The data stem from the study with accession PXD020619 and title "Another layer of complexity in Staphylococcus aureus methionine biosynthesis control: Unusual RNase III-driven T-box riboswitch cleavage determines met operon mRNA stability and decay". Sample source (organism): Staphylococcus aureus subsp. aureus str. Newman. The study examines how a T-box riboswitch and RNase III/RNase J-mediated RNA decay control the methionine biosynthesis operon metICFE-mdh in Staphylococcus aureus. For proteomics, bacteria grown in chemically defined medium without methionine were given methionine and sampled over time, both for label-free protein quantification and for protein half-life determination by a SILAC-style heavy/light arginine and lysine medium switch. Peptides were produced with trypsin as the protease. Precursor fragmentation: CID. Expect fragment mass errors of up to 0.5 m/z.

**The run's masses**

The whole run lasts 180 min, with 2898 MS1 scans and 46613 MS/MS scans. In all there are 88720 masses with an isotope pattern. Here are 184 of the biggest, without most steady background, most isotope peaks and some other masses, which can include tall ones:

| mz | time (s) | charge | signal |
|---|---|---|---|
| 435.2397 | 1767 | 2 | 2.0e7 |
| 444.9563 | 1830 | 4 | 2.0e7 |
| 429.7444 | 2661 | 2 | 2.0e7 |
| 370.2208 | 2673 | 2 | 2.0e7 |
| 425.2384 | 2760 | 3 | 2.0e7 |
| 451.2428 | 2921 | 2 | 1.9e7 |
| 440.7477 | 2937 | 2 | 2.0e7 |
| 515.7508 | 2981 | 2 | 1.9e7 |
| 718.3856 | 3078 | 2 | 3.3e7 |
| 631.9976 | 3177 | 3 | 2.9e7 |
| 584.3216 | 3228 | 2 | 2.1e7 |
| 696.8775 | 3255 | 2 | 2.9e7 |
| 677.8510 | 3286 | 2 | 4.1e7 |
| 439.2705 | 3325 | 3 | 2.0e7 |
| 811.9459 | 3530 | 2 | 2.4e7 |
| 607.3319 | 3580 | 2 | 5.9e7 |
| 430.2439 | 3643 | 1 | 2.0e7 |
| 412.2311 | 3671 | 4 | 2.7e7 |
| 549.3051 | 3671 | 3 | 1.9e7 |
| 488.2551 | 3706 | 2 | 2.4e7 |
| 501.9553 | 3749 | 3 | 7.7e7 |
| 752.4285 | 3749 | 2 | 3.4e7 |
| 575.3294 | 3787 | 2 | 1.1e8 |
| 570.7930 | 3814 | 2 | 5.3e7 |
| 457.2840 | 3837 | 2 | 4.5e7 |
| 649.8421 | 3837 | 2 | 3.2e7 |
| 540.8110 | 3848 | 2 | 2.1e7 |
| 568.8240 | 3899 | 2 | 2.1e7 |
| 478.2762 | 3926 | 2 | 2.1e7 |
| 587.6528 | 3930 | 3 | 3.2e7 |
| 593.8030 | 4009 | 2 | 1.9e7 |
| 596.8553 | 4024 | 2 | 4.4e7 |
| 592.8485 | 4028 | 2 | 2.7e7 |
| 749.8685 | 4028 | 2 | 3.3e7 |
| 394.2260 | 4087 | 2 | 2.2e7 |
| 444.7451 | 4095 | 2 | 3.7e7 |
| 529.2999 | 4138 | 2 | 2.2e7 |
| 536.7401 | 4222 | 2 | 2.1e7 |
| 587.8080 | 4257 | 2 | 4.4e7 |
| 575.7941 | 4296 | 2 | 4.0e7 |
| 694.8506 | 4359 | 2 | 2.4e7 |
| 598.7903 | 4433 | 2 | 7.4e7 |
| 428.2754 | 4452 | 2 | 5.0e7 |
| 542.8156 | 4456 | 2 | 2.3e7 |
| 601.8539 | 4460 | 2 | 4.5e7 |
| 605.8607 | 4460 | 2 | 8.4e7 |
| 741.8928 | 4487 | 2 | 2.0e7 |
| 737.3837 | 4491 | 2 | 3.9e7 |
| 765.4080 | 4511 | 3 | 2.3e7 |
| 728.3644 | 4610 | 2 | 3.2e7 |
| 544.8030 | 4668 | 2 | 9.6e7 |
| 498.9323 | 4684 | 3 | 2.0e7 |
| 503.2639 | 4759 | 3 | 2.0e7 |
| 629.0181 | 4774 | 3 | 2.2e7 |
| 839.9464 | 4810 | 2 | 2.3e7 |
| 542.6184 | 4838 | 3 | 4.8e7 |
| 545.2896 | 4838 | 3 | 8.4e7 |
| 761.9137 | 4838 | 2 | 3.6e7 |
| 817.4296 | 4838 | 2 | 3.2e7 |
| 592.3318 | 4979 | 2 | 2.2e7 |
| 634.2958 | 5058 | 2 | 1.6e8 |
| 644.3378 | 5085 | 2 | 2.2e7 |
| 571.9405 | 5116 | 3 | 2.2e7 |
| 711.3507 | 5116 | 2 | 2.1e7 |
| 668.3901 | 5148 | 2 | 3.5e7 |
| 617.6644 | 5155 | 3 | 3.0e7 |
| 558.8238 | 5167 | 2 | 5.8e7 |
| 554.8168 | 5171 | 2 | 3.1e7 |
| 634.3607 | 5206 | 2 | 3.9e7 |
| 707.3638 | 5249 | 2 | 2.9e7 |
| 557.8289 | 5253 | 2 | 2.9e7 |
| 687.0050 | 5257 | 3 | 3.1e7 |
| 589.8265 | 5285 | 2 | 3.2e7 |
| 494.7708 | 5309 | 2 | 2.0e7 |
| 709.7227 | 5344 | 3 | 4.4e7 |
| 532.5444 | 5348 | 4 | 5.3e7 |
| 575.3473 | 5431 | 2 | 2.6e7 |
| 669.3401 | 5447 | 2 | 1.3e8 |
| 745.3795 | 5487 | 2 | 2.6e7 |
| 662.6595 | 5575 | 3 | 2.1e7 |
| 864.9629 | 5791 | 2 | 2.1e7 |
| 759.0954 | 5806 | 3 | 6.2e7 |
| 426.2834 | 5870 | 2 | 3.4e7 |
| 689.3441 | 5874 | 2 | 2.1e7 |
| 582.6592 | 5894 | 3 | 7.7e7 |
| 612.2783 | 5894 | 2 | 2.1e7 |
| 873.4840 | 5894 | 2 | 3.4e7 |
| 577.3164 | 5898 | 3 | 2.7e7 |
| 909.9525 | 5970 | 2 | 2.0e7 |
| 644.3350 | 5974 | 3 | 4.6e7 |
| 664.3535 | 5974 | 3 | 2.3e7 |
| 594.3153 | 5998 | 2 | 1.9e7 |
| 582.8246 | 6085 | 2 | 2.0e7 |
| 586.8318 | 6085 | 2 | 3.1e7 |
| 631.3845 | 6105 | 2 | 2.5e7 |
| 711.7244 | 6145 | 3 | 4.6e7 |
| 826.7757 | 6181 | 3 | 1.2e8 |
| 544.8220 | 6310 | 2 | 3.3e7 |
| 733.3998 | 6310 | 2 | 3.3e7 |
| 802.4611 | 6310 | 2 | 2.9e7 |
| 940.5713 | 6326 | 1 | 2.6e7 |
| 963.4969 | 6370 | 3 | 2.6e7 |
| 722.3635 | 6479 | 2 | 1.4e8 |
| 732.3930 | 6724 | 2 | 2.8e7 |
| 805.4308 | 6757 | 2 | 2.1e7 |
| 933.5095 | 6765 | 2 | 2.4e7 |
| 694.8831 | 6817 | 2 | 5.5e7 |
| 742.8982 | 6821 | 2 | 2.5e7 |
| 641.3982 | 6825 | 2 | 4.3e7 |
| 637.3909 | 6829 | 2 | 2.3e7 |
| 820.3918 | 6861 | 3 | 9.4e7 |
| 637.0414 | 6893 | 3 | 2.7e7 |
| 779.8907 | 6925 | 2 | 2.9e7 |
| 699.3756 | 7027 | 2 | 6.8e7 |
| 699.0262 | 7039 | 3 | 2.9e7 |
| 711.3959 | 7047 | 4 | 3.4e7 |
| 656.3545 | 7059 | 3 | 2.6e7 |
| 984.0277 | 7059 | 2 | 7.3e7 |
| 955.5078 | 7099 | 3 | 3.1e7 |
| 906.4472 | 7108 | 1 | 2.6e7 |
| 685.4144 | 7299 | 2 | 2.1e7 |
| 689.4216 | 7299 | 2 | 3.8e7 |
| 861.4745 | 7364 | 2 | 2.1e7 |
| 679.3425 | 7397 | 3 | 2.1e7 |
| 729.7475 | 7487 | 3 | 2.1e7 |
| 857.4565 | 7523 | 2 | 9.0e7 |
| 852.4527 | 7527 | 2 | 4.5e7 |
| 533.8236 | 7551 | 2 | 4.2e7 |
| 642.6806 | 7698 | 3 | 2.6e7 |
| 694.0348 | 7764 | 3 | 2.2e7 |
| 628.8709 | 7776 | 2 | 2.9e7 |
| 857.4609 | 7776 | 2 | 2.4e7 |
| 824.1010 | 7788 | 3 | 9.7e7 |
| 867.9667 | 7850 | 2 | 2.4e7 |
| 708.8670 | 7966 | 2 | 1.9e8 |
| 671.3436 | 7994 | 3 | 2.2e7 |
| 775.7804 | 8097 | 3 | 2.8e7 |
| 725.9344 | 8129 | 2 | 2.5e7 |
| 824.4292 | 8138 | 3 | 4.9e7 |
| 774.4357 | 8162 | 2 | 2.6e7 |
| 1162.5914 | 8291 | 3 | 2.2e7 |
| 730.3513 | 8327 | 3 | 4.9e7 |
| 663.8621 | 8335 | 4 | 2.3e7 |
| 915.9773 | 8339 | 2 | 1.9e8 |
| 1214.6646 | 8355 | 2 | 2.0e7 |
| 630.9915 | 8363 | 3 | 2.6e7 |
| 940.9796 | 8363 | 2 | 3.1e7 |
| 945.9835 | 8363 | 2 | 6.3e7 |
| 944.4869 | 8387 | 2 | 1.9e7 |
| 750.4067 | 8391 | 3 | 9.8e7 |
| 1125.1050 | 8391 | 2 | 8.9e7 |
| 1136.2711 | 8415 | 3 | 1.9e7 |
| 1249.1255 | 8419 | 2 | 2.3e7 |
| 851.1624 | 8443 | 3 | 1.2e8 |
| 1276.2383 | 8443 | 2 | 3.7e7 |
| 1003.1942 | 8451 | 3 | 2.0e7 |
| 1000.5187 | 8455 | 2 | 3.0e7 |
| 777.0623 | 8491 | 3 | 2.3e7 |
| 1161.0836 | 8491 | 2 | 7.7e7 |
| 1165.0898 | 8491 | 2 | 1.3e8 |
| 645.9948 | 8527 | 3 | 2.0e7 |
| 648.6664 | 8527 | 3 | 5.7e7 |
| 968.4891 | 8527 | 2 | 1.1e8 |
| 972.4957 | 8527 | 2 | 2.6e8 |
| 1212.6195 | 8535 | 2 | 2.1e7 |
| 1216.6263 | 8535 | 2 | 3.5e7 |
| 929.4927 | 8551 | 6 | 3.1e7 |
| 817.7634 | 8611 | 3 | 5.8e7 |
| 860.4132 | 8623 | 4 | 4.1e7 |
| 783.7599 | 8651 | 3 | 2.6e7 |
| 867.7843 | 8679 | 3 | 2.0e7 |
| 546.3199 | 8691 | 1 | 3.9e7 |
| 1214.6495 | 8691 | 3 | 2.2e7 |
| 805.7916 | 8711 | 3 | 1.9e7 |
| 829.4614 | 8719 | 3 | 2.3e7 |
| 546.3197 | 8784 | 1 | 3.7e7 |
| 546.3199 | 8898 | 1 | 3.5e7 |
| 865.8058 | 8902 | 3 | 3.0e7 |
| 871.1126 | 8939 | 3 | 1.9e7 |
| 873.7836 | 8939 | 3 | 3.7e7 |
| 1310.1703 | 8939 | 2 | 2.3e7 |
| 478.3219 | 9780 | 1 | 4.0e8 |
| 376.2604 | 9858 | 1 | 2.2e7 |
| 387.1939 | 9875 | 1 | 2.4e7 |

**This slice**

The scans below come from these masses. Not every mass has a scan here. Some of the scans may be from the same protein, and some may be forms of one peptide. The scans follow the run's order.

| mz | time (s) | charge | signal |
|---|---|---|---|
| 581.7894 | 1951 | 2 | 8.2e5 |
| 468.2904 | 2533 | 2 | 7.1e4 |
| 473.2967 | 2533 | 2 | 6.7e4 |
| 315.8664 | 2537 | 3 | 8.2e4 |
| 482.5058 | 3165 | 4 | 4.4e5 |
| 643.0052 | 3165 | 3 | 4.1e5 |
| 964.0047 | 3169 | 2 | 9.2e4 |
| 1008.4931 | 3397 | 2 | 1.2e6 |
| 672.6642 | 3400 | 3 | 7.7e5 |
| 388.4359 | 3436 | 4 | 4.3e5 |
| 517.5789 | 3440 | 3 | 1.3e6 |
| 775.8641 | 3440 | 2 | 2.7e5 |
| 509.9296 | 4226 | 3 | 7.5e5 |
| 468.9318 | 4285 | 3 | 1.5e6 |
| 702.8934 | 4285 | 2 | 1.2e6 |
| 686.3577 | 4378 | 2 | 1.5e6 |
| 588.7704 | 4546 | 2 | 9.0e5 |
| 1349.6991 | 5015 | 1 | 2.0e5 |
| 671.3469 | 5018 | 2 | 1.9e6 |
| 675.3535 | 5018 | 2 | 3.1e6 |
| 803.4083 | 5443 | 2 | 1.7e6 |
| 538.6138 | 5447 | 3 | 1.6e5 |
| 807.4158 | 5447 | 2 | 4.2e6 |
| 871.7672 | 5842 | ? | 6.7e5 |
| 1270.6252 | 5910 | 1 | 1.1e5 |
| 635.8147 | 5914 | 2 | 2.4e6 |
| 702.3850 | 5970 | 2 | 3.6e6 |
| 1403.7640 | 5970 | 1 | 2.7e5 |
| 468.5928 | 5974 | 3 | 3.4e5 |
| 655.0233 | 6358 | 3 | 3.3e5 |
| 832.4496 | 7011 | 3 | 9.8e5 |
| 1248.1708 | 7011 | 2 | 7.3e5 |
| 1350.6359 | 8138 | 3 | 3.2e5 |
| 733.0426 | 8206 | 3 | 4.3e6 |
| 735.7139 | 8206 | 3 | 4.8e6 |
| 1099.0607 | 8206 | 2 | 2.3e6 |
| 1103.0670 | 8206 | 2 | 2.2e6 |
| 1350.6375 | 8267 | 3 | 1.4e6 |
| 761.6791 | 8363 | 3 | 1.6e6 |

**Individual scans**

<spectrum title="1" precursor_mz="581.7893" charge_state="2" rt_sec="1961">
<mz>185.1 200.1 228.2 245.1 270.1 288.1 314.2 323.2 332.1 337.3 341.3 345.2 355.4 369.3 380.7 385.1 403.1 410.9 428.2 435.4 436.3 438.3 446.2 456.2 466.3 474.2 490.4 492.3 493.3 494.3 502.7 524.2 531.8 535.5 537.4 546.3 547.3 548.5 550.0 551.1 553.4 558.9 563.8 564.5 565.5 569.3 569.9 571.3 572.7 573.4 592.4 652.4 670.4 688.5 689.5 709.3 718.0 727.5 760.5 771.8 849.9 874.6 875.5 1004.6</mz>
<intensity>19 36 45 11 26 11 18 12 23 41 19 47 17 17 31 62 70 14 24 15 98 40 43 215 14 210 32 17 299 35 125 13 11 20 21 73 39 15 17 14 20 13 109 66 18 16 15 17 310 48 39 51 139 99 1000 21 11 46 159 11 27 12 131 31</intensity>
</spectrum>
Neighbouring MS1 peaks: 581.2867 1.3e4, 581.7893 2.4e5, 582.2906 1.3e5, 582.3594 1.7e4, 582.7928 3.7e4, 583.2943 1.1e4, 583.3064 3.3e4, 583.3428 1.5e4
Fragment ions: 436.3: y4; 493.3: y5 +G; 592.4: y6 +V; 689.5: y7 +P; 345.2: y7++; 760.5: y8 +A; 380.7: y8++; 875.5: y9 +D; 438.3: y9++; 1004.6: y10 +E; 502.7: y10++; 546.3: y11++ +S; 403.1: b4; 474.2: b5 +A; 670.4: b7 +PV; 727.5: b8 +G; 270.1: b3-H2O; 385.1: b4-H2O; 456.2: b5-H2O; 652.4: b7-H2O; 709.3: b8-H2O; 446.2: a5; 572.7: p-H2O++; 494.3: y5 isotope
Sequences that fit:
* ASEDAPVGPGPR(+10.01) (high, 99%)
Protein: Putative dipeptidase SAV1751 (SAV1751, Q7A2R1)

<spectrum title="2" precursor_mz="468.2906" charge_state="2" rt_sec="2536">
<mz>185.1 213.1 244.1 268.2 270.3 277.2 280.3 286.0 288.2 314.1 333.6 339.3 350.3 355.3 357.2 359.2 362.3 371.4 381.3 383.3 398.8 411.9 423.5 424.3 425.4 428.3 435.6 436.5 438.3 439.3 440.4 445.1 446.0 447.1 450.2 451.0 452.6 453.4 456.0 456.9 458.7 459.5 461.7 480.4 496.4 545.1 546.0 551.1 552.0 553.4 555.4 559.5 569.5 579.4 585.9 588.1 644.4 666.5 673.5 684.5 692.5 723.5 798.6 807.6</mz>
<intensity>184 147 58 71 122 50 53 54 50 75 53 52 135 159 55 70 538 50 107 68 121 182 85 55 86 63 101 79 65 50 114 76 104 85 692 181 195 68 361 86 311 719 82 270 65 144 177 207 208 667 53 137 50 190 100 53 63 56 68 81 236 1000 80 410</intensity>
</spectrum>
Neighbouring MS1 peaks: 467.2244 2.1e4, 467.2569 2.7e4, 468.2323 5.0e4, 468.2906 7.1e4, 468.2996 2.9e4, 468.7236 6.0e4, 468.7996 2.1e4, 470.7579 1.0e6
Fragment ions: 288.2: y2 +LR; 425.4: y3 +H; 496.4: y4 +A; 553.4: y5 +G; 277.2: y5++; 666.5: y6 +I; 723.5: y7 +G; 362.3: y7++; 411.9: y8++ +V; 213.1: b2 +IV; 270.3: b3 +G; 383.3: b4 +I; 440.4: b5 +G; 185.1: a2; 459.5: p-H2O++
Sequences that fit:
* IVGIGAHLR (high, 99%)
Protein: Riboflavin biosynthesis protein RibD (ribD, A0A0H3K8V2)

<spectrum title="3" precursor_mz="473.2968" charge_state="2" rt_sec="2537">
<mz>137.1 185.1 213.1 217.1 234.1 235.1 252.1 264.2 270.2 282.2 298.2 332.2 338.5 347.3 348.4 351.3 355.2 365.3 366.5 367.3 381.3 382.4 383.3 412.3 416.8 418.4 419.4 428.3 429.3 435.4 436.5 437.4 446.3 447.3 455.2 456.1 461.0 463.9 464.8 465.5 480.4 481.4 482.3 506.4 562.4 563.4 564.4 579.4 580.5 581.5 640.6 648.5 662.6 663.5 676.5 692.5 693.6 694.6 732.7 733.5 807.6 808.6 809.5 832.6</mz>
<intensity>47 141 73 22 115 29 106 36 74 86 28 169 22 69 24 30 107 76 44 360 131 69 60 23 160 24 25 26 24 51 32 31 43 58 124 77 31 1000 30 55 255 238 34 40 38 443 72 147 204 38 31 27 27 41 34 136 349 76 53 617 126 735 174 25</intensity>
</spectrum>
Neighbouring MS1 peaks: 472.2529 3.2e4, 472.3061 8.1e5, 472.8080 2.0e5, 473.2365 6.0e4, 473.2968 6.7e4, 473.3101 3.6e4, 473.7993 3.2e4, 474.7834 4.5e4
Relative to scan 2, the neutral mass is about 10.01 Da heavier. Recurring here: scan 2's b2 and b3. Shifted by that mass, divided by the ion's charge: scan 2's y2 to 298.2, y3 to 435.4, y4 to 506.4, y5 to 563.4, y5++ to 282.2.
Fragment ions: 298.2: y2 +LR(+10.01); 435.4: y3 +H; 506.4: y4 +A; 563.4: y5 +G; 282.2: y5++; 676.5: y6 +I; 733.5: y7 +G; 367.3: y7++; 832.6: y8 +V; 416.8: y8++; 213.1: b2 +IV; 270.2: b3 +G; 648.5: b7; 381.3: b8++ +L; 418.4: y3-NH3; 252.1: b3-H2O; 365.3: b4-H2O; 185.1: y1 or a2; 463.9: p-H2O++; 564.4: y5 isotope
Sequences that fit:
* IVGIGAHLR(+10.01) (high, 99%)
Protein: Riboflavin biosynthesis protein RibD (ribD, A0A0H3K8V2)

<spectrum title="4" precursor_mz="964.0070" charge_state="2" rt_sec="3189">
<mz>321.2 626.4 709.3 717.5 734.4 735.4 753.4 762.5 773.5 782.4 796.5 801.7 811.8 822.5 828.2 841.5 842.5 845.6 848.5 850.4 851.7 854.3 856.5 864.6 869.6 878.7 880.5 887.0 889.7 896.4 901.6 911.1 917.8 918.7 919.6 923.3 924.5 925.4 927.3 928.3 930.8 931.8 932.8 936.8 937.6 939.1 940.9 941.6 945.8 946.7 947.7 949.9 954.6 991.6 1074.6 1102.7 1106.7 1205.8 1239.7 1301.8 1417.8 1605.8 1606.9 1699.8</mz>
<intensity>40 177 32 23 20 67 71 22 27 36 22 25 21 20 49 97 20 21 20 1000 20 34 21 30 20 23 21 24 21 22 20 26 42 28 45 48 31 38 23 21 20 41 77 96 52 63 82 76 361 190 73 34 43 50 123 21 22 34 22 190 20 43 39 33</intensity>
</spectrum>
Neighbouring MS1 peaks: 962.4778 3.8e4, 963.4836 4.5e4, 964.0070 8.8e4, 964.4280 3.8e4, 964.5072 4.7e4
Fragment ions: 626.4: y5; 991.6: y8 +K(+8.01)ND; 1106.7: y9 +D; 1205.8: y10 +V; 753.4: y12++ +HY; 1699.8: y14 +PP; 850.4: y14++; 936.8: b8; 1301.8: b11 +K(+8.01)ND; 841.5: y14-H2O++; 919.6: b8-NH3; 937.6: b8 isotope
Sequences that fit:
* VQPPHYVDK(+8.01)NDPFVQK(+8.01) (high, 99%)
Protein: Putative dipeptidase SAV1751 (SAV1751, Q7A2R1)

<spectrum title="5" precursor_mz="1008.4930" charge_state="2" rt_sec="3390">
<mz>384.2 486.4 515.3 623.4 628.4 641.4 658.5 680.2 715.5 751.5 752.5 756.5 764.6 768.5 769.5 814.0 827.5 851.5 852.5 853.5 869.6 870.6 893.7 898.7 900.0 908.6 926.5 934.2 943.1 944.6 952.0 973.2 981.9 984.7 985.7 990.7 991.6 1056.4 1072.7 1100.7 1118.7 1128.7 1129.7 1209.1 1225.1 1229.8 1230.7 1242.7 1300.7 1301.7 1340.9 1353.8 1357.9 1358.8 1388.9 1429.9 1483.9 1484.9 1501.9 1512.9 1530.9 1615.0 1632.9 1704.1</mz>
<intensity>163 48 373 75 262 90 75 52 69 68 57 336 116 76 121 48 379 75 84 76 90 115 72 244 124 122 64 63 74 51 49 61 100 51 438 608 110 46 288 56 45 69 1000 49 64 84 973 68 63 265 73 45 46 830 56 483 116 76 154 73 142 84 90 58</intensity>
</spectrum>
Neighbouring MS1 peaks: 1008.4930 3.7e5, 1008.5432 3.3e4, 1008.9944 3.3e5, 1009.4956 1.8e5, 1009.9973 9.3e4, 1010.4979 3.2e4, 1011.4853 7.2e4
Fragment ions: 384.2: y3 +AQR(+10.01); 515.3: y4 +M; 628.4: y5 +I; 756.5: y6 +Q; 827.5: y7 +A; 898.7: y8 +A; 985.7: y9 +S; 1072.7: y10 +S; 1129.7: y11 +G; 1230.7: y12 +T; 1301.7: y13 +A; 1358.8: y14 +G; 680.2: y14++; 1429.9: y15 +A; 1530.9: y16 +T; 851.5: y18++ +GN; 908.6: y19++ +N; 952.0: y20++ +S; 486.4: b5; 658.5: b7 +TA; 944.6: b11; 1118.7: b13 +SS; 1388.9: b16 +AAQ; 1501.9: b17 +I; 1632.9: b18 +M; 1704.1: b19 +A; 1340.9: y14-H2O; 1512.9: y16-H2O; 641.4: b7-NH3; 768.5: b9-H2O; 769.5: b9-NH3; 869.6: b10-H2O; 870.6: b10-NH3; 926.5: b11-H2O; 1100.7: b13-H2O; 1242.7: b15-H2O; 1483.9: b17-H2O; 1615.0: b18-H2O
Sequences that fit:
* LSNGNTAGATGSSAAQIMAQR(+10.01) (high, 99%)
Protein: Probable transglycosylase IsaA (isaA, A6QK59)

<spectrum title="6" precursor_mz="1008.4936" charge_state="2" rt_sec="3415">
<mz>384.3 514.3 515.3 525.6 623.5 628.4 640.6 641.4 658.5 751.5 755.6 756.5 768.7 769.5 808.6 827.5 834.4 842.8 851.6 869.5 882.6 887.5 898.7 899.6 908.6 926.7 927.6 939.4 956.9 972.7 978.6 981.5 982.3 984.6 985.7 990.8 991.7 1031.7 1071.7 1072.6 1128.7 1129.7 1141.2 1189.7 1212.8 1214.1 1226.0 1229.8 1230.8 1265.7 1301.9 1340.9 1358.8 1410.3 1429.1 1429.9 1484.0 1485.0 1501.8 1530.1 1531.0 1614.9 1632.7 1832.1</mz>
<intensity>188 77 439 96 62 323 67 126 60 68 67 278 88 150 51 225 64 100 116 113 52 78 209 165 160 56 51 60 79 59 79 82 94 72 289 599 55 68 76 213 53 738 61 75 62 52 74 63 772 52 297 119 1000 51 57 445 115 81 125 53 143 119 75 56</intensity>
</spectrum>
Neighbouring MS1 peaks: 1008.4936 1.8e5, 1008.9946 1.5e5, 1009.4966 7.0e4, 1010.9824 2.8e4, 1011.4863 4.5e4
The same precursor as scan 5 and at about the same time. Recurring here: that scan's y11, y12, y13, y14, y15, y16, y18++ and y19++.
Fragment ions: 384.3: y3 +AQR(+10.01); 515.3: y4 +M; 628.4: y5 +I; 756.5: y6 +Q; 827.5: y7 +A; 898.7: y8 +A; 985.7: y9 +S; 1072.6: y10 +S; 1129.7: y11 +G; 1230.8: y12 +T; 1301.9: y13 +A; 1358.8: y14 +G; 1429.9: y15 +A; 1531.0: y16 +T; 851.6: y18++ +GN; 908.6: y19++ +N; 658.5: b7; 887.5: b10 +GAT; 1031.7: b12 +GS; 1189.7: b14 +SA; 1501.8: b17 +AQI; 1632.7: b18 +M; 1832.1: b20 +AQ; 1212.8: y12-H2O; 1340.9: y14-H2O; 842.8: y18-H2O++; 640.6: b7-H2O; 641.4: b7-NH3; 768.7: b9-H2O; 769.5: b9-NH3; 869.5: b10-H2O; 926.7: b11-H2O; 1484.0: b17-H2O; 1614.9: b18-H2O; 1485.0: b17-H2O isotope
Sequences that fit:
* LSNGNTAGATGSSAAQIMAQR(+10.01) (high, 99%)
Protein: Probable transglycosylase IsaA (isaA, A6QK59)

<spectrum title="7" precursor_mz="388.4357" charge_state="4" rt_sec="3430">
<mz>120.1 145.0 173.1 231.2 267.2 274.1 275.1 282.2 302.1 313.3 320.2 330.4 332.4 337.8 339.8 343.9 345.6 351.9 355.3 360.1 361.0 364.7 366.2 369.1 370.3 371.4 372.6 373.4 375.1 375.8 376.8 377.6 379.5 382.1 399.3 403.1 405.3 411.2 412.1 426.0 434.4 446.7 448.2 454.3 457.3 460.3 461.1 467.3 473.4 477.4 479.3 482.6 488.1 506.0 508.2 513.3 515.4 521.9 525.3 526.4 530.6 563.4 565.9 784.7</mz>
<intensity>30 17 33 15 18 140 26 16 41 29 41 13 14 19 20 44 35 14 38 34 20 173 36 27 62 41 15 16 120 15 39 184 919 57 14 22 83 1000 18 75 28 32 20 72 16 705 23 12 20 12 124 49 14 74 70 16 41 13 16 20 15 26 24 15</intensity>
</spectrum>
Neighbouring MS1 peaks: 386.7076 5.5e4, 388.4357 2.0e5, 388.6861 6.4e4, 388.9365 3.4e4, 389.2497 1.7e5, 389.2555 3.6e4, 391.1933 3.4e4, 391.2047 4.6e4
Fragment ions: 313.3: y3 +AGR(+10.01); 446.7: y8++; 515.4: y9++ +H; 565.9: y10++ +T; 377.6: y10+++; 411.2: y11+++ +T; 460.3: y12+++ +F; 479.3: y13+++ +G; 173.1: b2 +DG; 320.2: b3 +F; 405.3: y11-H2O+++; 302.1: b3-H2O; 403.1: b4-H2O; 120.1: imm F
Sequences that fit:
* DGFTTHDVDHIAGR(+10.01) (high, 99%)
Protein: Putative dipeptidase SAV1751 (SAV1751, Q7A2R1)

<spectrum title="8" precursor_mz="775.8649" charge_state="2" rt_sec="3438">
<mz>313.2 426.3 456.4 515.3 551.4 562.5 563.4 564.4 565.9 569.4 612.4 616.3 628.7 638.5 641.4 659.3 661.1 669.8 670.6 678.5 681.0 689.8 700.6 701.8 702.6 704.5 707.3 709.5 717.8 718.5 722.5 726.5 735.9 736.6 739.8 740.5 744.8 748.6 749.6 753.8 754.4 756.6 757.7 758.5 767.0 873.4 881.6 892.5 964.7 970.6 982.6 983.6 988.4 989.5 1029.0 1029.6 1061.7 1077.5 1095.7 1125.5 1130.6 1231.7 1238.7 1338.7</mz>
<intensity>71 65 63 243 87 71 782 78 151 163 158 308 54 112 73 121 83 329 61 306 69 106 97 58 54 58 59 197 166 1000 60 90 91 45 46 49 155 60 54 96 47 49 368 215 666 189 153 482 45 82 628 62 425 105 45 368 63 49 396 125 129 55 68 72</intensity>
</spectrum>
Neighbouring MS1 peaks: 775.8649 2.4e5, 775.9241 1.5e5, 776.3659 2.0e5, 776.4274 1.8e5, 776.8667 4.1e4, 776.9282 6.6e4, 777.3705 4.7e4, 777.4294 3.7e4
The same neutral mass as scan 7, in a different charge state and at about the same time. The peaks in common include scan 7's y3, y9++ and y10++.
Fragment ions: 313.2: y3 +AGR(+10.01); 426.3: y4 +I; 563.4: y5 +H; 678.5: y6 +D; 892.5: y8 +DV; 1029.6: y9 +H; 515.3: y9++; 1130.6: y10 +T; 565.9: y10++; 1231.7: y11 +T; 616.3: y11++; 689.8: y12++ +F; 718.5: y13++ +G; 659.3: b6; 873.4: b8 +DV; 988.4: b9 +D; 1125.5: b10 +H; 1238.7: b11 +I; 709.5: y13-H2O++; 641.4: b6-H2O; 970.6: b9-H2O; 1338.7: a13; 767.0: p-H2O++; 564.4: y5 isotope; 989.5: b9 isotope
Sequences that fit:
* DGFTTHDVDHIAGR(+10.01) (high, 99%)
Protein: Putative dipeptidase SAV1751 (SAV1751, Q7A2R1)

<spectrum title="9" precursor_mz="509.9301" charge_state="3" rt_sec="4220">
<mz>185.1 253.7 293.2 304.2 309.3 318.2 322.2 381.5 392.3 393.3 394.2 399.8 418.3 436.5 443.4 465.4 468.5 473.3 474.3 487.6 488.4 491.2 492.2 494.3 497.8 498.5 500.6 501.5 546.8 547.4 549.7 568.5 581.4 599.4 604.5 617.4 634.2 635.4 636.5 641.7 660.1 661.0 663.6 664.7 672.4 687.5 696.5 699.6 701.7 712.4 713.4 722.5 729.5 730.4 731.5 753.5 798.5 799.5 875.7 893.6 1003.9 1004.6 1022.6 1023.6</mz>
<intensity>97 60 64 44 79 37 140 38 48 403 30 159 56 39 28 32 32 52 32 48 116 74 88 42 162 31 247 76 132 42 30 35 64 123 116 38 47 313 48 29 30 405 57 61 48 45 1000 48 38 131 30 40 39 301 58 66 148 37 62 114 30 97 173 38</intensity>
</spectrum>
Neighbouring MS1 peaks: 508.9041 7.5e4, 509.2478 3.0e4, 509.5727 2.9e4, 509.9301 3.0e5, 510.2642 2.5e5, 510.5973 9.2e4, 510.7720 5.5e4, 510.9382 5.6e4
Fragment ions: 185.1: y1 +R(+10.01); 322.2: y2 +H; 393.3: y3 +A; 253.7: y4++ +I; 635.4: y5 +E; 798.5: y6 +Y; 399.8: y6++; 465.4: y7++ +M; 546.8: y8++ +Y; 604.5: y9++ +D; 661.0: y10++ +L; 696.5: y11++ +A; 599.4: b5; 730.4: b6 +M; 893.6: b7 +Y; 1022.6: b8 +E; 568.5: b9++ +I; 672.4: b11++ +AH; 488.4: y4-H2O; 617.4: y5-H2O; 418.3: b4-H2O; 581.4: b5-H2O; 712.4: b6-H2O; 394.2: y3 isotope; 636.5: y5 isotope; 731.5: b6 isotope; 799.5: y6 isotope; 1023.6: b8 isotope
Sequences that fit:
* K(+8.01)ALDYMYEIAHR(+10.01) (high, 99%)
Protein: Putative dipeptidase SAV1751 (SAV1751, Q7A2R1)

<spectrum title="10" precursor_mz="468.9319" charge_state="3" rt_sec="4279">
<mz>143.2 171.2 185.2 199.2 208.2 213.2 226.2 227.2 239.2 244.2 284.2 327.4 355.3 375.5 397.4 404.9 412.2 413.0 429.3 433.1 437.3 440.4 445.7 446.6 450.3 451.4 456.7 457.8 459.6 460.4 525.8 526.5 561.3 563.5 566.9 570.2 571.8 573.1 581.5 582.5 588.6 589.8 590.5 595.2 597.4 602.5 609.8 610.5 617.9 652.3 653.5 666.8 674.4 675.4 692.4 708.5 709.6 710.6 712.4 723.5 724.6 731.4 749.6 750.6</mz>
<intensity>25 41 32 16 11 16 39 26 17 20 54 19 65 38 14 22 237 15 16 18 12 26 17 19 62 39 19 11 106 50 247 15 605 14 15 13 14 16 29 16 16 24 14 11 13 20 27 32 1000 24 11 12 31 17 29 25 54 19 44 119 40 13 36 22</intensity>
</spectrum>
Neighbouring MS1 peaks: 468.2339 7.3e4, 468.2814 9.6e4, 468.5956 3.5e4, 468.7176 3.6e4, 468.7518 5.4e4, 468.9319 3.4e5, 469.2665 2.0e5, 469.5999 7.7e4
Fragment ions: 226.2: y2 +AK(+8.01); 404.9: y7++; 525.8: y9++ +IE; 561.3: y10++ +A; 617.9: y11++ +L; 412.2: y11+++; 674.4: y12++ +L; 171.2: b2 +GL; 284.2: b3 +L; 355.3: b4 +A; 143.2: a2
Sequences that fit:
* GLLAIESVR(+10.01)DDAK(+8.01) (high, 99%)
Protein: Putative dipeptidase SAV1751 (SAV1751, Q7A2R1)

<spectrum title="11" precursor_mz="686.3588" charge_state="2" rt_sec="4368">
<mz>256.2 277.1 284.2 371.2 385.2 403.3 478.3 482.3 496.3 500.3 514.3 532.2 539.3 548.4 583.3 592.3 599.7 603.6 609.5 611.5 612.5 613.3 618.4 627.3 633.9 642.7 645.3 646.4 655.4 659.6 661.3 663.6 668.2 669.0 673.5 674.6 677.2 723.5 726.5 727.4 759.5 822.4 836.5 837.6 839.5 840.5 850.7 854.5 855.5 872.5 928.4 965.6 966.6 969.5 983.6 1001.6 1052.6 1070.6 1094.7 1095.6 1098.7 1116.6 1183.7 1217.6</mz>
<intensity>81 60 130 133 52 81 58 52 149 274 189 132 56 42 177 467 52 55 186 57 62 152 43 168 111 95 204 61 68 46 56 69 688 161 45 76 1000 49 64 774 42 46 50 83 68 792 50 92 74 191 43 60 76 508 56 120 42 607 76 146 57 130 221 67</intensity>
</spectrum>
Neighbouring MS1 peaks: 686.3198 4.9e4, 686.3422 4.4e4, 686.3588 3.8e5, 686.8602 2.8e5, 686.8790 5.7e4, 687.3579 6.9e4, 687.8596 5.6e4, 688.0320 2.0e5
Fragment ions: 256.2: y2 +TK(+8.01); 371.2: y3 +D; 500.3: y4 +E; 613.3: y5 +I; 727.4: y6 +N; 840.5: y7 +I; 969.5: y8 +E; 1070.6: y9 +T; 1183.7: y10 +L; 592.3: y10++; 642.7: y11++ +T; 403.3: b4; 532.2: b5 +E; 645.3: b6 +I; 759.5: b7 +N; 872.5: b8 +I; 1001.6: b9 +E; 1116.6: b10 +D; 1217.6: b11 +T; 482.3: y4-H2O; 1052.6: y9-H2O; 583.3: y10-H2O++; 633.9: y11-H2O++; 284.2: b3-H2O; 385.2: b4-H2O; 514.3: b5-H2O; 627.3: b6-H2O; 854.5: b8-H2O; 983.6: b9-H2O; 1098.7: b10-H2O; 677.2: p-H2O++; 646.4: b6 isotope
Sequences that fit:
* STLTEINIEDTK(+8.01) (high, 99%)
Protein: Biotin carboxyl carrier protein of acetyl-CoA carboxylase (accB, A0A0H3K8R5)

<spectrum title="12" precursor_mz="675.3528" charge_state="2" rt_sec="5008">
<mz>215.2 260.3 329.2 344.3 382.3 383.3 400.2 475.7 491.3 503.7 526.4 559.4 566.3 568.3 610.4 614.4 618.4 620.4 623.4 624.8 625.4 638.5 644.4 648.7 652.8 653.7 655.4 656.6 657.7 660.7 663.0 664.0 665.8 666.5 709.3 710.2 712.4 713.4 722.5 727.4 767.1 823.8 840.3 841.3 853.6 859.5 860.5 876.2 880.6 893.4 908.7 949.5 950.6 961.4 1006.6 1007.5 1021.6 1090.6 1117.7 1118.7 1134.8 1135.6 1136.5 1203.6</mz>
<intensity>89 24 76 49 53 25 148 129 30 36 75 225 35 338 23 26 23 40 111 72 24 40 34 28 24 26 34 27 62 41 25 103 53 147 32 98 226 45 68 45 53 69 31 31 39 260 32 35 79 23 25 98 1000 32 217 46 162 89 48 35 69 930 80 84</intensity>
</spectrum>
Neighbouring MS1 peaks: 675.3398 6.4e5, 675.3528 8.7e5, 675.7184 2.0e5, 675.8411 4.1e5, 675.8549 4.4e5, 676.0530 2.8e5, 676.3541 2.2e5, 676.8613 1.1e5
Fragment ions: 566.3: y4; 623.4: y5 +G; 722.5: y6 +V; 853.6: y7 +M; 950.6: y8 +P; 475.7: y8++; 1021.6: y9 +A; 1135.6: y10 +N; 568.3: y10++; 215.2: b2 +TI; 329.2: b3 +N; 400.2: b4 +A; 727.4: b7 +PMV; 1117.7: y10-H2O; 559.4: y10-H2O++; 382.3: b4-H2O; 610.4: b6-H2O; 666.5: p-H2O++; 1118.7: y10-H2O isotope; 1136.5: y10 isotope
Sequences that fit:
* TINAPMVGTFYK(+8.01) (high, 99%)
Protein: Biotin carboxyl carrier protein of acetyl-CoA carboxylase (accB, A0A0H3K8R5)

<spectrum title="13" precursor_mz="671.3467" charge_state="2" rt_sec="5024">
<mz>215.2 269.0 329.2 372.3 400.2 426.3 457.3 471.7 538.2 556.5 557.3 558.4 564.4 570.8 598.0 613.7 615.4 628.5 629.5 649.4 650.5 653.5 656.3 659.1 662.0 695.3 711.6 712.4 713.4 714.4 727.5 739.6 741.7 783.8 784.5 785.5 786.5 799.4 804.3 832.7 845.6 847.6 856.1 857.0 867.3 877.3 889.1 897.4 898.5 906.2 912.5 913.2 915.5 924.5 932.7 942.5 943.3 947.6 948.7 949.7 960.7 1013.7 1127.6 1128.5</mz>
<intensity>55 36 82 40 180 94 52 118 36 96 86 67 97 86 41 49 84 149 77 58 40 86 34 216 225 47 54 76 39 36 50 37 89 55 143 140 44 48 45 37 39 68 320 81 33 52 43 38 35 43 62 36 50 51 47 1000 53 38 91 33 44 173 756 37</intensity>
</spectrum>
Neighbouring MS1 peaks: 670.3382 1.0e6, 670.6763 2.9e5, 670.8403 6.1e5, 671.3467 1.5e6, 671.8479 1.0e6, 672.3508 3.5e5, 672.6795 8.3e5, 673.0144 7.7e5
Against scan 12, this peptide measures about 8.01 Da lighter. Recurring here: that scan's b2, b3, b4 and b7. Shifted by that mass, divided by the ion's charge: scan 12's y5 to 615.4, y7 to 845.6, y8 to 942.5, y8++ to 471.7, y9 to 1013.7.
Fragment ions: 457.3: y3 +FYK; 615.4: y5 +GT; 845.6: y7 +MV; 942.5: y8 +P; 471.7: y8++; 1013.7: y9 +A; 1127.6: y10 +N; 564.4: y10++; 215.2: b2 +TI; 329.2: b3 +N; 400.2: b4 +A; 628.5: b6 +PM; 727.5: b7 +V; 784.5: b8 +G; 924.5: y8-H2O; 372.3: a4; 629.5: b6 isotope; 1128.5: y10 isotope
Sequences that fit:
* TINAPMVGTFYK (high, 99%)
Protein: Biotin carboxyl carrier protein of acetyl-CoA carboxylase (accB, A0A0H3K8R5)

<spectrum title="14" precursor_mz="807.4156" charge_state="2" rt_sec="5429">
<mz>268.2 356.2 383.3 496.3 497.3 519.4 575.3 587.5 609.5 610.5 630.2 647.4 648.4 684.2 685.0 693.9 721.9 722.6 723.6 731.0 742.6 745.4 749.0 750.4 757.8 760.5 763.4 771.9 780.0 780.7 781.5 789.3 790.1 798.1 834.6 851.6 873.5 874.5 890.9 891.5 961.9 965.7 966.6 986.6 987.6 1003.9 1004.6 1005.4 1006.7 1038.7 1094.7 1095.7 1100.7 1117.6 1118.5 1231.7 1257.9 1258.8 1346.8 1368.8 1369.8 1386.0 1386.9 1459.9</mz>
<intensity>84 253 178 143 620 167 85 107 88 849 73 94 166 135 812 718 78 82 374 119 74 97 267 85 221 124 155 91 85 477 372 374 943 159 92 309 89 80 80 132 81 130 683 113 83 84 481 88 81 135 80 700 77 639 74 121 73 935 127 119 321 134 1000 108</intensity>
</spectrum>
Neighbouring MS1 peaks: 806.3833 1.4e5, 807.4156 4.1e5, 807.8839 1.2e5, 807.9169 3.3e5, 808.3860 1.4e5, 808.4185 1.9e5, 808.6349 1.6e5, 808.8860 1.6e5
Fragment ions: 268.2: y2 +LK(+8.01); 383.3: y3 +D; 497.3: y4 +N; 610.5: y5 +I; 723.6: y6 +I; 851.6: y7 +Q; 966.6: y8 +D; 1095.7: y9 +E; 1258.8: y10 +Y; 1386.9: y11 +Q; 693.9: y11++; 356.2: b3 +VQQ; 519.4: b4 +Y; 648.4: b5 +E; 763.4: b6 +D; 891.5: b7 +Q; 1004.6: b8 +I; 1117.6: b9 +I; 1231.7: b10 +N; 1346.8: b11 +D; 1459.9: b12 +L; 834.6: y7-NH3; 1368.8: y11-H2O; 1369.8: y11-NH3; 745.4: b6-H2O; 873.5: b7-H2O; 986.6: b8-H2O; 1100.7: b9-NH3; 1005.4: b8 isotope; 1118.5: b9 isotope
Sequences that fit:
* VQQYEDQIINDLK(+8.01) (high, 99%)
Protein: Putative dipeptidase SAV1751 (SAV1751, Q7A2R1)

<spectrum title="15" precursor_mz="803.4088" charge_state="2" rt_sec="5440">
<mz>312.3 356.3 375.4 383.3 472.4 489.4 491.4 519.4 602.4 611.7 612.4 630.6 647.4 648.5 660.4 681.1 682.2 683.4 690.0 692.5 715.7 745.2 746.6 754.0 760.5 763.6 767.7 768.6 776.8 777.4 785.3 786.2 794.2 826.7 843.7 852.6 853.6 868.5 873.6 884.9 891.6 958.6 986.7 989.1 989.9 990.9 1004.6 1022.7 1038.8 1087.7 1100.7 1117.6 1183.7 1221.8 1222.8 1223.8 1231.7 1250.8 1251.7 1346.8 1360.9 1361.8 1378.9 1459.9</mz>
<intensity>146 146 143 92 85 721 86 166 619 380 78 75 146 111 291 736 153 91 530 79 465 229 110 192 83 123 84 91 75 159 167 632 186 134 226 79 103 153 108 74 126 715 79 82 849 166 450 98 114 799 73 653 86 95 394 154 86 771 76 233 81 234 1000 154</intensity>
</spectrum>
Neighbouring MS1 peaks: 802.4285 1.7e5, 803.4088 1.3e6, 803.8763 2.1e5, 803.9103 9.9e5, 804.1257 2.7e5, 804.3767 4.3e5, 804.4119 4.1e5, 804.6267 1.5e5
Against scan 14, this peptide measures about 8.01 Da lighter. Shared peaks include scan 14's b3, b4, b7, b8, b9, b10, b11 and b12. Moved by the same mass: scan 14's y3 to 375.4, y4 to 489.4, y5 to 602.4, y6 to 715.7, y7 to 843.7.
Fragment ions: 375.4: y3 +DLK; 489.4: y4 +N; 602.4: y5 +I; 715.7: y6 +I; 843.7: y7 +Q; 958.6: y8 +D; 1087.7: y9 +E; 1250.8: y10 +Y; 1378.9: y11 +Q; 690.0: y11++; 754.0: y12++ +Q; 356.3: b3 +VQQ; 519.4: b4 +Y; 891.6: b7 +EDQ; 1004.6: b8 +I; 1117.6: b9 +I; 1231.7: b10 +N; 1346.8: b11 +D; 1459.9: b12 +L; 472.4: y4-NH3; 826.7: y7-NH3; 1360.9: y11-H2O; 1361.8: y11-NH3; 630.6: b5-H2O; 873.6: b7-H2O; 986.7: b8-H2O; 1100.7: b9-NH3; 491.4: a4; 1251.7: y10 isotope
Sequences that fit:
* VQQYEDQIINDLK (high, 99%)
Protein: Putative dipeptidase SAV1751 (SAV1751, Q7A2R1)

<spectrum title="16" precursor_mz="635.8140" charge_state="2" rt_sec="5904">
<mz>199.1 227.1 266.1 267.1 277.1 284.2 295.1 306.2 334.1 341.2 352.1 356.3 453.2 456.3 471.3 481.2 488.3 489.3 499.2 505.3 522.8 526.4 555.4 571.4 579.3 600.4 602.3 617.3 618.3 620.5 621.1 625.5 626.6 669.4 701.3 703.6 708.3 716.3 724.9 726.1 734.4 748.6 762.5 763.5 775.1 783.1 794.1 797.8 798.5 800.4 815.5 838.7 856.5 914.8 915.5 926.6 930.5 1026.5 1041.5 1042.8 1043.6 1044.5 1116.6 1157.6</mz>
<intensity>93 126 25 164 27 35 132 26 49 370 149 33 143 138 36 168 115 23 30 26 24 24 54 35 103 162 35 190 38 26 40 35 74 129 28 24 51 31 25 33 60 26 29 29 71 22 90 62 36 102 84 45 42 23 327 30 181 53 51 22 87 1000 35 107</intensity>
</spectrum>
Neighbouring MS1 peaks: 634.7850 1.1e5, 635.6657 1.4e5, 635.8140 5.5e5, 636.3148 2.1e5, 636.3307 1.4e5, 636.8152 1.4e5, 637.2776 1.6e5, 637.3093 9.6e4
Fragment ions: 341.2: y2 +WK(+8.01); 456.3: y3 +D; 555.4: y4 +V; 669.4: y5 +N; 800.4: y6 +M; 915.5: y7 +D; 1044.5: y8 +E; 522.8: y8++; 1157.6: y9 +L; 579.3: y9++; 227.1: b2 +IL; 356.3: b3 +E; 471.3: b4 +D; 602.3: b5 +M; 716.3: b6 +N; 815.5: b7 +V; 930.5: b8 +D; 1116.6: b9 +W; 1026.5: y8-H2O; 453.2: b4-H2O; 798.5: b7-NH3; 199.1: a2
Sequences that fit:
* ILEDMNVDWK(+8.01) (high, 99%)
Protein: Putative dipeptidase SAV1751 (SAV1751, Q7A2R1)

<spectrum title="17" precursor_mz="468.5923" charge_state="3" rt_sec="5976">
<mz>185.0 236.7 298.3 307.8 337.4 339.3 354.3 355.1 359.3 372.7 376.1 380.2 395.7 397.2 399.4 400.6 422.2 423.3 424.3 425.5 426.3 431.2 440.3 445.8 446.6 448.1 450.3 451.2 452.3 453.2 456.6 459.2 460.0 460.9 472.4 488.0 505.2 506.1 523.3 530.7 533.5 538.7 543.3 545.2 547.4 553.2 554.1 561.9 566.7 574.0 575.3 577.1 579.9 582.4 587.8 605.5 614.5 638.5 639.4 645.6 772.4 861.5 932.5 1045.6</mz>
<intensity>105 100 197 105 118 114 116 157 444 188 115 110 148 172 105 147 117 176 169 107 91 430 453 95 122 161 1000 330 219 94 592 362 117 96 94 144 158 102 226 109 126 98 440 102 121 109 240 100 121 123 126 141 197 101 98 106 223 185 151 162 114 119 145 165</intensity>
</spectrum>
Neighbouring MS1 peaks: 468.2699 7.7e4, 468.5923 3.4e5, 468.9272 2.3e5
Fragment ions: 359.3: y3 +IAR; 472.4: y4 +I; 543.3: y5 +A; 614.5: y6 +A; 400.6: y7++ +W; 530.7: y10++ +AST; 574.0: y11++ +S; 395.7: b8++; 861.5: b9 +A; 431.2: b9++; 932.5: b10 +A; 1045.6: b11 +I; 523.3: b11++; 579.9: b12++ +I
Sequences that fit:
* TGVSASTWAAIIAR (high, 99%)
Protein: Probable transglycosylase IsaA (isaA, A6QK59)

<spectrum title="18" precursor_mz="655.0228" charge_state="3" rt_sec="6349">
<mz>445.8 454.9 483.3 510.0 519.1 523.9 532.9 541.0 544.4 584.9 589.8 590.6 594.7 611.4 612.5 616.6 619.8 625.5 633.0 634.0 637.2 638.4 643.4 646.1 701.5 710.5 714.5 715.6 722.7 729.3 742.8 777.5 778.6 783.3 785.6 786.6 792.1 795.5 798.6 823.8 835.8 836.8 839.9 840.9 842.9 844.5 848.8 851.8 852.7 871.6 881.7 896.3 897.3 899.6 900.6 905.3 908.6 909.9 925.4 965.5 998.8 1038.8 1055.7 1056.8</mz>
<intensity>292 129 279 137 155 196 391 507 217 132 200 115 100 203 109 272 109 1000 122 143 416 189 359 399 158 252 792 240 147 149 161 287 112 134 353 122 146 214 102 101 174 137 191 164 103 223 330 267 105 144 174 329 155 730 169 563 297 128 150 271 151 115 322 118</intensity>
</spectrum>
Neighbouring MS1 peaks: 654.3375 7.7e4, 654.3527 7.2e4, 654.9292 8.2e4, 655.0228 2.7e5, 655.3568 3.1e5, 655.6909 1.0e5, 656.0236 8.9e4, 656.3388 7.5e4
Fragment ions: 544.4: y4; 714.5: y6 +GL; 785.6: y7 +A; 899.6: y8 +N; 998.8: y9 +V; 1055.7: y10 +G; 584.9: y11++ +I; 611.4: b6; 795.5: b8 +PS; 454.9: b9++ +I; 965.5: b10 +G; 483.3: b10++; 532.9: b11++ +V; 589.8: b12++ +N; 625.5: b13++ +A; 710.5: b15++ +GL; 792.1: b16++ +Y; 848.8: b17++ +L; 905.3: b18++ +L; 777.5: b8-H2O; 612.5: b6 isotope; 715.6: y6 isotope; 778.6: b8-H2O isotope; 786.6: y7 isotope; 900.6: y8 isotope; 1056.8: y10 isotope
Sequences that fit:
* AVHGMDPSIGVNAGLYLLK(+8.01) (high, 99%)
Protein: Putative dipeptidase SAV1751 (SAV1751, Q7A2R1)

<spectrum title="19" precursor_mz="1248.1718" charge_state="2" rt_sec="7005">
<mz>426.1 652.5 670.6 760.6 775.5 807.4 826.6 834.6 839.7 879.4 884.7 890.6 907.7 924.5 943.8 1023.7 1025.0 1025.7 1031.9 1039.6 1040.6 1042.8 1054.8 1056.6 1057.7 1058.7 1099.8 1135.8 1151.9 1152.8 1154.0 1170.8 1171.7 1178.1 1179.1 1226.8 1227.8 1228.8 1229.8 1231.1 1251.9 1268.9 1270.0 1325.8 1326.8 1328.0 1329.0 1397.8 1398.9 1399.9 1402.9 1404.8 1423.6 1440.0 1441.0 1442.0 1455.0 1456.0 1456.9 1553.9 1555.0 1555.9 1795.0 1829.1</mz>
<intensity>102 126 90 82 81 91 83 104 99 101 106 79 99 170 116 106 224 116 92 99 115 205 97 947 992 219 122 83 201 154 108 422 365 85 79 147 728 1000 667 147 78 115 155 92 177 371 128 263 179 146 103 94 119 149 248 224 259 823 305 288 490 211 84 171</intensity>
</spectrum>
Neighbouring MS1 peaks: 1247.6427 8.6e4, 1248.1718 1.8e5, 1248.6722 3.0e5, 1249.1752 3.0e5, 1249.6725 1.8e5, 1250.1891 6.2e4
Fragment ions: 1056.6: y10; 1170.8: y11 +N; 1227.8: y12 +G; 1326.8: y13 +V; 1397.8: y14 +A; 1553.9: y16 +VG; 1268.9: b14; 1325.8: b15 +G; 1440.0: b16 +N; 884.7: y8-H2O; 1039.6: y10-NH3; 652.5: b7-NH3; 826.6: b9-NH3; 1023.7: b11-H2O; 1251.9: b14-NH3; 1171.7: y11 isotope; 1398.9: y14 isotope
Sequences that fit:
* SGAIINLSSVVGAVGNPGQANYVATK(+8.01) (fairly high, 90%)
Protein: 3-oxoacyl-[acyl-carrier-protein] reductase FabG (fabG, P0A0H9)

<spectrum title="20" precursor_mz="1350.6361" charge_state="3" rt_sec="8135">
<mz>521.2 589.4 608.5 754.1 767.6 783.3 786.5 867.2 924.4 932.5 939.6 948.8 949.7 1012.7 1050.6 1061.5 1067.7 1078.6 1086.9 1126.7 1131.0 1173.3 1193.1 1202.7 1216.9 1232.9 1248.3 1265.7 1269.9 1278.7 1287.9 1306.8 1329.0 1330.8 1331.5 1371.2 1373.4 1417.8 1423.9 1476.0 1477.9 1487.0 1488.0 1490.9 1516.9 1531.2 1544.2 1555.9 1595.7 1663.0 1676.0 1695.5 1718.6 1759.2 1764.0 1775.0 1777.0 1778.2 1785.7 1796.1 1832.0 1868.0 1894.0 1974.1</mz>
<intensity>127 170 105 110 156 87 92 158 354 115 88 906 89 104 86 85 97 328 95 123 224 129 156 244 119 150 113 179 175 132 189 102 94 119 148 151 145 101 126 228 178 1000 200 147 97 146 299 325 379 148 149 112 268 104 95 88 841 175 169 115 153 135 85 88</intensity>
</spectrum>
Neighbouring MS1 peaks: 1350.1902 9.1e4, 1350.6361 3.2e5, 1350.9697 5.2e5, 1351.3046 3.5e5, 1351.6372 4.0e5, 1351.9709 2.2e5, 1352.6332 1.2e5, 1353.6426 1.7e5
Fragment ions: 1555.9: y15; 948.8: y18++ +PGW; 1330.8: y25++; 1487.0: y29++; 1544.2: y30++ +N; 1078.6: b10; 1012.7: b20++; 1126.7: b22++ +MP; 1248.3: b24++ +GW; 1775.0: b34++; 1067.7: y10-H2O; 1061.5: b10-NH3; 1777.0: b18-H2O; 1423.9: b28-H2O++; 1894.0: b37-H2O++; 1050.6: a10; 1477.9: y29-H2O++ or b15
Sequences that fit:
* ESN(+0.98)GQVNAYNPSGASGLFQTMPGWGPTNTVDQQINAAVK (low, 45%)
* ESNGQVNAYN(+0.98)PSGASGLFQTMPGWGPTNTVDQQINAAVK (very low, 5%)
* other (low, 50%)
Protein: Probable transglycosylase IsaA (isaA, A6QK59), if the peptide is right

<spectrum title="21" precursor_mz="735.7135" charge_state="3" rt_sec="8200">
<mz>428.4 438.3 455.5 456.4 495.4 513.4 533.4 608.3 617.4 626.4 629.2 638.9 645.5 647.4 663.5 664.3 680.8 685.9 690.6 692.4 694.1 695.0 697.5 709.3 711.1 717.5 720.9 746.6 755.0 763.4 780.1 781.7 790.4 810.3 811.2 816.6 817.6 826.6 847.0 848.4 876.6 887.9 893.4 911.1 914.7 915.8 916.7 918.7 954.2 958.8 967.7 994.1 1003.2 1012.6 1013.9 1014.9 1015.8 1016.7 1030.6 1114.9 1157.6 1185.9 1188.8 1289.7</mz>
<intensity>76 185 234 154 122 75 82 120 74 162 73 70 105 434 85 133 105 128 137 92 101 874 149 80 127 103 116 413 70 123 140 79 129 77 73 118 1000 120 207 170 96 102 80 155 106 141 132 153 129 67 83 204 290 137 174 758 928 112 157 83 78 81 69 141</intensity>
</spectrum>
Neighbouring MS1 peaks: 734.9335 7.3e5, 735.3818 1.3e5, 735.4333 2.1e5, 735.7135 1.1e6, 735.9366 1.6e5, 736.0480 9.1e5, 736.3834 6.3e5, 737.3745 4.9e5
Fragment ions: 533.4: y5; 647.4: y6 +N; 746.6: y7 +V; 817.6: y8 +A; 1030.6: y10 +NV; 690.6: y13++ +EGY; 755.0: y14++ +E; 790.4: y15++ +A; 847.0: y16++ +L; 911.1: y17++ +Q; 967.7: y18++ +L; 1003.2: y19++ +A; 513.4: b5; 626.4: b6 +L; 697.5: b7 +A; 826.6: b8 +E; 1012.6: b10 +EG; 1289.7: b12 +YN; 645.5: b12++; 695.0: b13++ +V; 780.1: b15++ +AV; 918.7: b17++ +NY; 954.2: b18++ +A; 781.7: y15-H2O++; 958.8: y18-H2O++; 495.4: b5-H2O; 685.9: b13-H2O++
Sequences that fit:
* SIALQLAEEGYNVAVNYAGSK(+8.01) (high, 99%)
Protein: 3-oxoacyl-[acyl-carrier-protein] reductase FabG (fabG, P0A0H9)

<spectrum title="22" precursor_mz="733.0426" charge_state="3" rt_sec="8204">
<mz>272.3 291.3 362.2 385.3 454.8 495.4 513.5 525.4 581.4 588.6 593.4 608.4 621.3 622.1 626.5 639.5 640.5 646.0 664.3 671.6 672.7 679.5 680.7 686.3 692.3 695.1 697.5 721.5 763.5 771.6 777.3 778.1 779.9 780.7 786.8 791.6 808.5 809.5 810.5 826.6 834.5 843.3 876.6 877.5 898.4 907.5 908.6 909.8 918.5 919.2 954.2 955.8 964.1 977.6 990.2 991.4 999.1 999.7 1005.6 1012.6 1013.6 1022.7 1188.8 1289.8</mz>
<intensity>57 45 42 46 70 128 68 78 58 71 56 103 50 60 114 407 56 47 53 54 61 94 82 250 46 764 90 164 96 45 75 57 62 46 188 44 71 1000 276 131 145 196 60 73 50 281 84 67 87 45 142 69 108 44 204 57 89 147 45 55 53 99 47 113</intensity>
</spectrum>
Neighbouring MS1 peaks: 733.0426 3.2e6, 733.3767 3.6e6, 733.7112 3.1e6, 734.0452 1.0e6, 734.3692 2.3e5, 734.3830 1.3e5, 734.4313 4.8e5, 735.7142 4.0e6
Against scan 21, the neutral mass is about 8.01 Da lighter. Shared peaks include that scan's b6, b7, b8, b10, b12, b13++, b17++ and b18++. Moved by the same mass, divided by the ion's charge: that scan's y5 to 525.4, y6 to 639.5, y8 to 809.5, y10 to 1022.7, y15++ to 786.8.
Fragment ions: 291.3: y3 +GSK; 362.2: y4 +A; 525.4: y5 +Y; 639.5: y6 +N; 809.5: y8 +AV; 908.6: y9 +V; 454.8: y9++; 1022.7: y10 +N; 593.4: y11++ +Y; 622.1: y12++ +G; 786.8: y15++ +AEE; 843.3: y16++ +L; 999.1: y19++ +ALQ; 272.3: b3 +SIA; 385.3: b4 +L; 513.5: b5 +Q; 626.5: b6 +L; 697.5: b7 +A; 826.6: b8 +E; 1012.6: b10 +EG; 588.6: b11++ +Y; 1289.8: b12 +N; 695.1: b13++ +V; 918.5: b17++; 954.2: b18++ +A; 791.6: y8-H2O; 1005.6: y10-NH3; 990.2: y19-H2O++; 495.4: b5-H2O; 608.4: b6-H2O; 679.5: b7-H2O; 808.5: b8-H2O; 686.3: y13++ or b13-H2O++; 721.5: b14-H2O++ or y7-NH3; 640.5: y6 isotope; 810.5: y8 isotope
Sequences that fit:
* SIALQLAEEGYNVAVNYAGSK (high, 99%)
Protein: 3-oxoacyl-[acyl-carrier-protein] reductase FabG (fabG, P0A0H9)

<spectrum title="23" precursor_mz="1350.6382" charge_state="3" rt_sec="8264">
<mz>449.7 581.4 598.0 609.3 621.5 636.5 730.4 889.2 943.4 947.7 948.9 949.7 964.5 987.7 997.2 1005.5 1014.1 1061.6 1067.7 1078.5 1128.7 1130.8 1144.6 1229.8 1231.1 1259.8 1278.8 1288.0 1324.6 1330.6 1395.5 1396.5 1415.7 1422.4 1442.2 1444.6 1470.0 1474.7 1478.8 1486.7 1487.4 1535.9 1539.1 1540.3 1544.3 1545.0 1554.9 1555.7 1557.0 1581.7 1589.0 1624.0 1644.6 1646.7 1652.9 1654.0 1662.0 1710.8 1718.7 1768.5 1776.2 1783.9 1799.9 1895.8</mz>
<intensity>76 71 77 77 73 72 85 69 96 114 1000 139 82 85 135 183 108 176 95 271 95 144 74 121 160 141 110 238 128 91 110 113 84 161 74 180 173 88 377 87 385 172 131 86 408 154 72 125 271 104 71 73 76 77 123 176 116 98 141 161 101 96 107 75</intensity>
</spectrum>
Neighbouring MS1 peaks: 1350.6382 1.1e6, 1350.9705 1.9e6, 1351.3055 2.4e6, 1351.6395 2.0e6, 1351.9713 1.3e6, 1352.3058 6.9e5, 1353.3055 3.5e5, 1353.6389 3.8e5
Fragment ions: 1555.7: y15; 1895.8: y18 +PGW; 948.9: y18++; 1014.1: y19++ +M; 1128.7: y21++ +QT; 1330.6: y25++; 1486.7: y29++; 730.4: b7; 964.5: b9 +AY; 1078.5: b10 +N; 1718.7: b33++; 1067.7: y10-H2O
Sequences that fit:
* ESN(+0.98)GQVNAYNPSGASGLFQTMPGWGPTNTVDQQINAAVK (low, 40%)
* other (low, 60%)
Protein: Probable transglycosylase IsaA (isaA, A6QK59), if the peptide is right

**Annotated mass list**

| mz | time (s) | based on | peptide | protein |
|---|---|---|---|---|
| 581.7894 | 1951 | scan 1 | ASEDAPVGPGPR(+10.01) | SAV1751 |
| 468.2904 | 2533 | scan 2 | IVGIGAHLR | ribD |
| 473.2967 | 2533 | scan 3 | IVGIGAHLR(+10.01) | ribD |
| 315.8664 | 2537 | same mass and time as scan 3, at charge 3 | IVGIGAHLR(+10.01) | ribD |
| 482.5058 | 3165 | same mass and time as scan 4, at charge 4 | VQPPHYVDK(+8.01)NDPFVQK(+8.01) | SAV1751 |
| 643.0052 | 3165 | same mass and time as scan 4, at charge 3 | VQPPHYVDK(+8.01)NDPFVQK(+8.01) | SAV1751 |
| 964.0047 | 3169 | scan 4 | VQPPHYVDK(+8.01)NDPFVQK(+8.01) | SAV1751 |
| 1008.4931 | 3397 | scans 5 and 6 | LSNGNTAGATGSSAAQIMAQR(+10.01) | isaA |
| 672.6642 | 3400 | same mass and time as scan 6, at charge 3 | LSNGNTAGATGSSAAQIMAQR(+10.01) | isaA |
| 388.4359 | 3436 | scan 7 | DGFTTHDVDHIAGR(+10.01) | SAV1751 |
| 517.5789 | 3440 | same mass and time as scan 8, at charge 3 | DGFTTHDVDHIAGR(+10.01) | SAV1751 |
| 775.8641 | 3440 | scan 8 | DGFTTHDVDHIAGR(+10.01) | SAV1751 |
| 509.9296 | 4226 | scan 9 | K(+8.01)ALDYMYEIAHR(+10.01) | SAV1751 |
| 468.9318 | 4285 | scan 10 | GLLAIESVR(+10.01)DDAK(+8.01) | SAV1751 |
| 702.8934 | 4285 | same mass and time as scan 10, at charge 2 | GLLAIESVR(+10.01)DDAK(+8.01) | SAV1751 |
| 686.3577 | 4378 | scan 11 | STLTEINIEDTK(+8.01) | accB |
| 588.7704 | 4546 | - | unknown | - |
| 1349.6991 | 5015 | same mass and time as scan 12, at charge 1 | TINAPMVGTFYK(+8.01) | accB |
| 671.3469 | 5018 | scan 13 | TINAPMVGTFYK | accB |
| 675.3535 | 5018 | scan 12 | TINAPMVGTFYK(+8.01) | accB |
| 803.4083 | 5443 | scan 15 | VQQYEDQIINDLK | SAV1751 |
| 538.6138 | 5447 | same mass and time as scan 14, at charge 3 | VQQYEDQIINDLK(+8.01) | SAV1751 |
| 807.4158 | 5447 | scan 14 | VQQYEDQIINDLK(+8.01) | SAV1751 |
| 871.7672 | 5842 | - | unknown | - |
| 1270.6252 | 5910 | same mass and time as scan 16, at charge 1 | ILEDMNVDWK(+8.01) | SAV1751 |
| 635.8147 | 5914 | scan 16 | ILEDMNVDWK(+8.01) | SAV1751 |
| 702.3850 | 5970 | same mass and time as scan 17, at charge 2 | TGVSASTWAAIIAR | isaA |
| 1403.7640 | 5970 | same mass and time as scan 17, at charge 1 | TGVSASTWAAIIAR | isaA |
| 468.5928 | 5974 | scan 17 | TGVSASTWAAIIAR | isaA |
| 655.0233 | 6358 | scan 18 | AVHGMDPSIGVNAGLYLLK(+8.01) | SAV1751 |
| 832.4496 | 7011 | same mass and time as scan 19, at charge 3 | SGAIINLSSVVGAVGNPGQANYVATK(+8.01) | fabG |
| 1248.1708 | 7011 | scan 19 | SGAIINLSSVVGAVGNPGQANYVATK(+8.01) | fabG |
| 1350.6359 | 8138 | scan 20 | ESN(+0.98)GQVNAYNPSGASGLFQTMPGWGPTNTVDQQINAAVK (only a guess) | isaA, if the peptide is right |
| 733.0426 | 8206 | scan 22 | SIALQLAEEGYNVAVNYAGSK | fabG |
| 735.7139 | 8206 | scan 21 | SIALQLAEEGYNVAVNYAGSK(+8.01) | fabG |
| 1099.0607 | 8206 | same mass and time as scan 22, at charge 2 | SIALQLAEEGYNVAVNYAGSK | fabG |
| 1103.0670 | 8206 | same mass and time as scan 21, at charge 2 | SIALQLAEEGYNVAVNYAGSK(+8.01) | fabG |
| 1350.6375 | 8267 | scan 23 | ESN(+0.98)GQVNAYNPSGASGLFQTMPGWGPTNTVDQQINAAVK (only a guess) | isaA, if the peptide is right |
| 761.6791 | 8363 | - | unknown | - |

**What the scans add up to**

- Scans 1, 4, 7, 8, 9, 10, 14, 15, 16 and 18: 8 peptides of Putative dipeptidase SAV1751 (SAV1751, Q7A2R1). These scans cover residues 6-69, 129-138, 267-285 and 380-395 of its 469 residues.
- Scans 5, 6 and 17: 2 peptides of Probable transglycosylase IsaA (isaA, A6QK59). These scans cover residues 148-182 of its 233 residues. Scans 20 and 23 may belong here too.
- Scans 11, 12 and 13: 2 peptides of Biotin carboxyl carrier protein of acetyl-CoA carboxylase (accB, A0A0H3K8R5). These scans cover residues 16-27 and 80-91 of its 154 residues.
- Scans 19, 21 and 22: 2 peptides of 3-oxoacyl-[acyl-carrier-protein] reductase FabG (fabG, P0A0H9). These scans cover residues 19-39 and 133-158 of its 246 residues.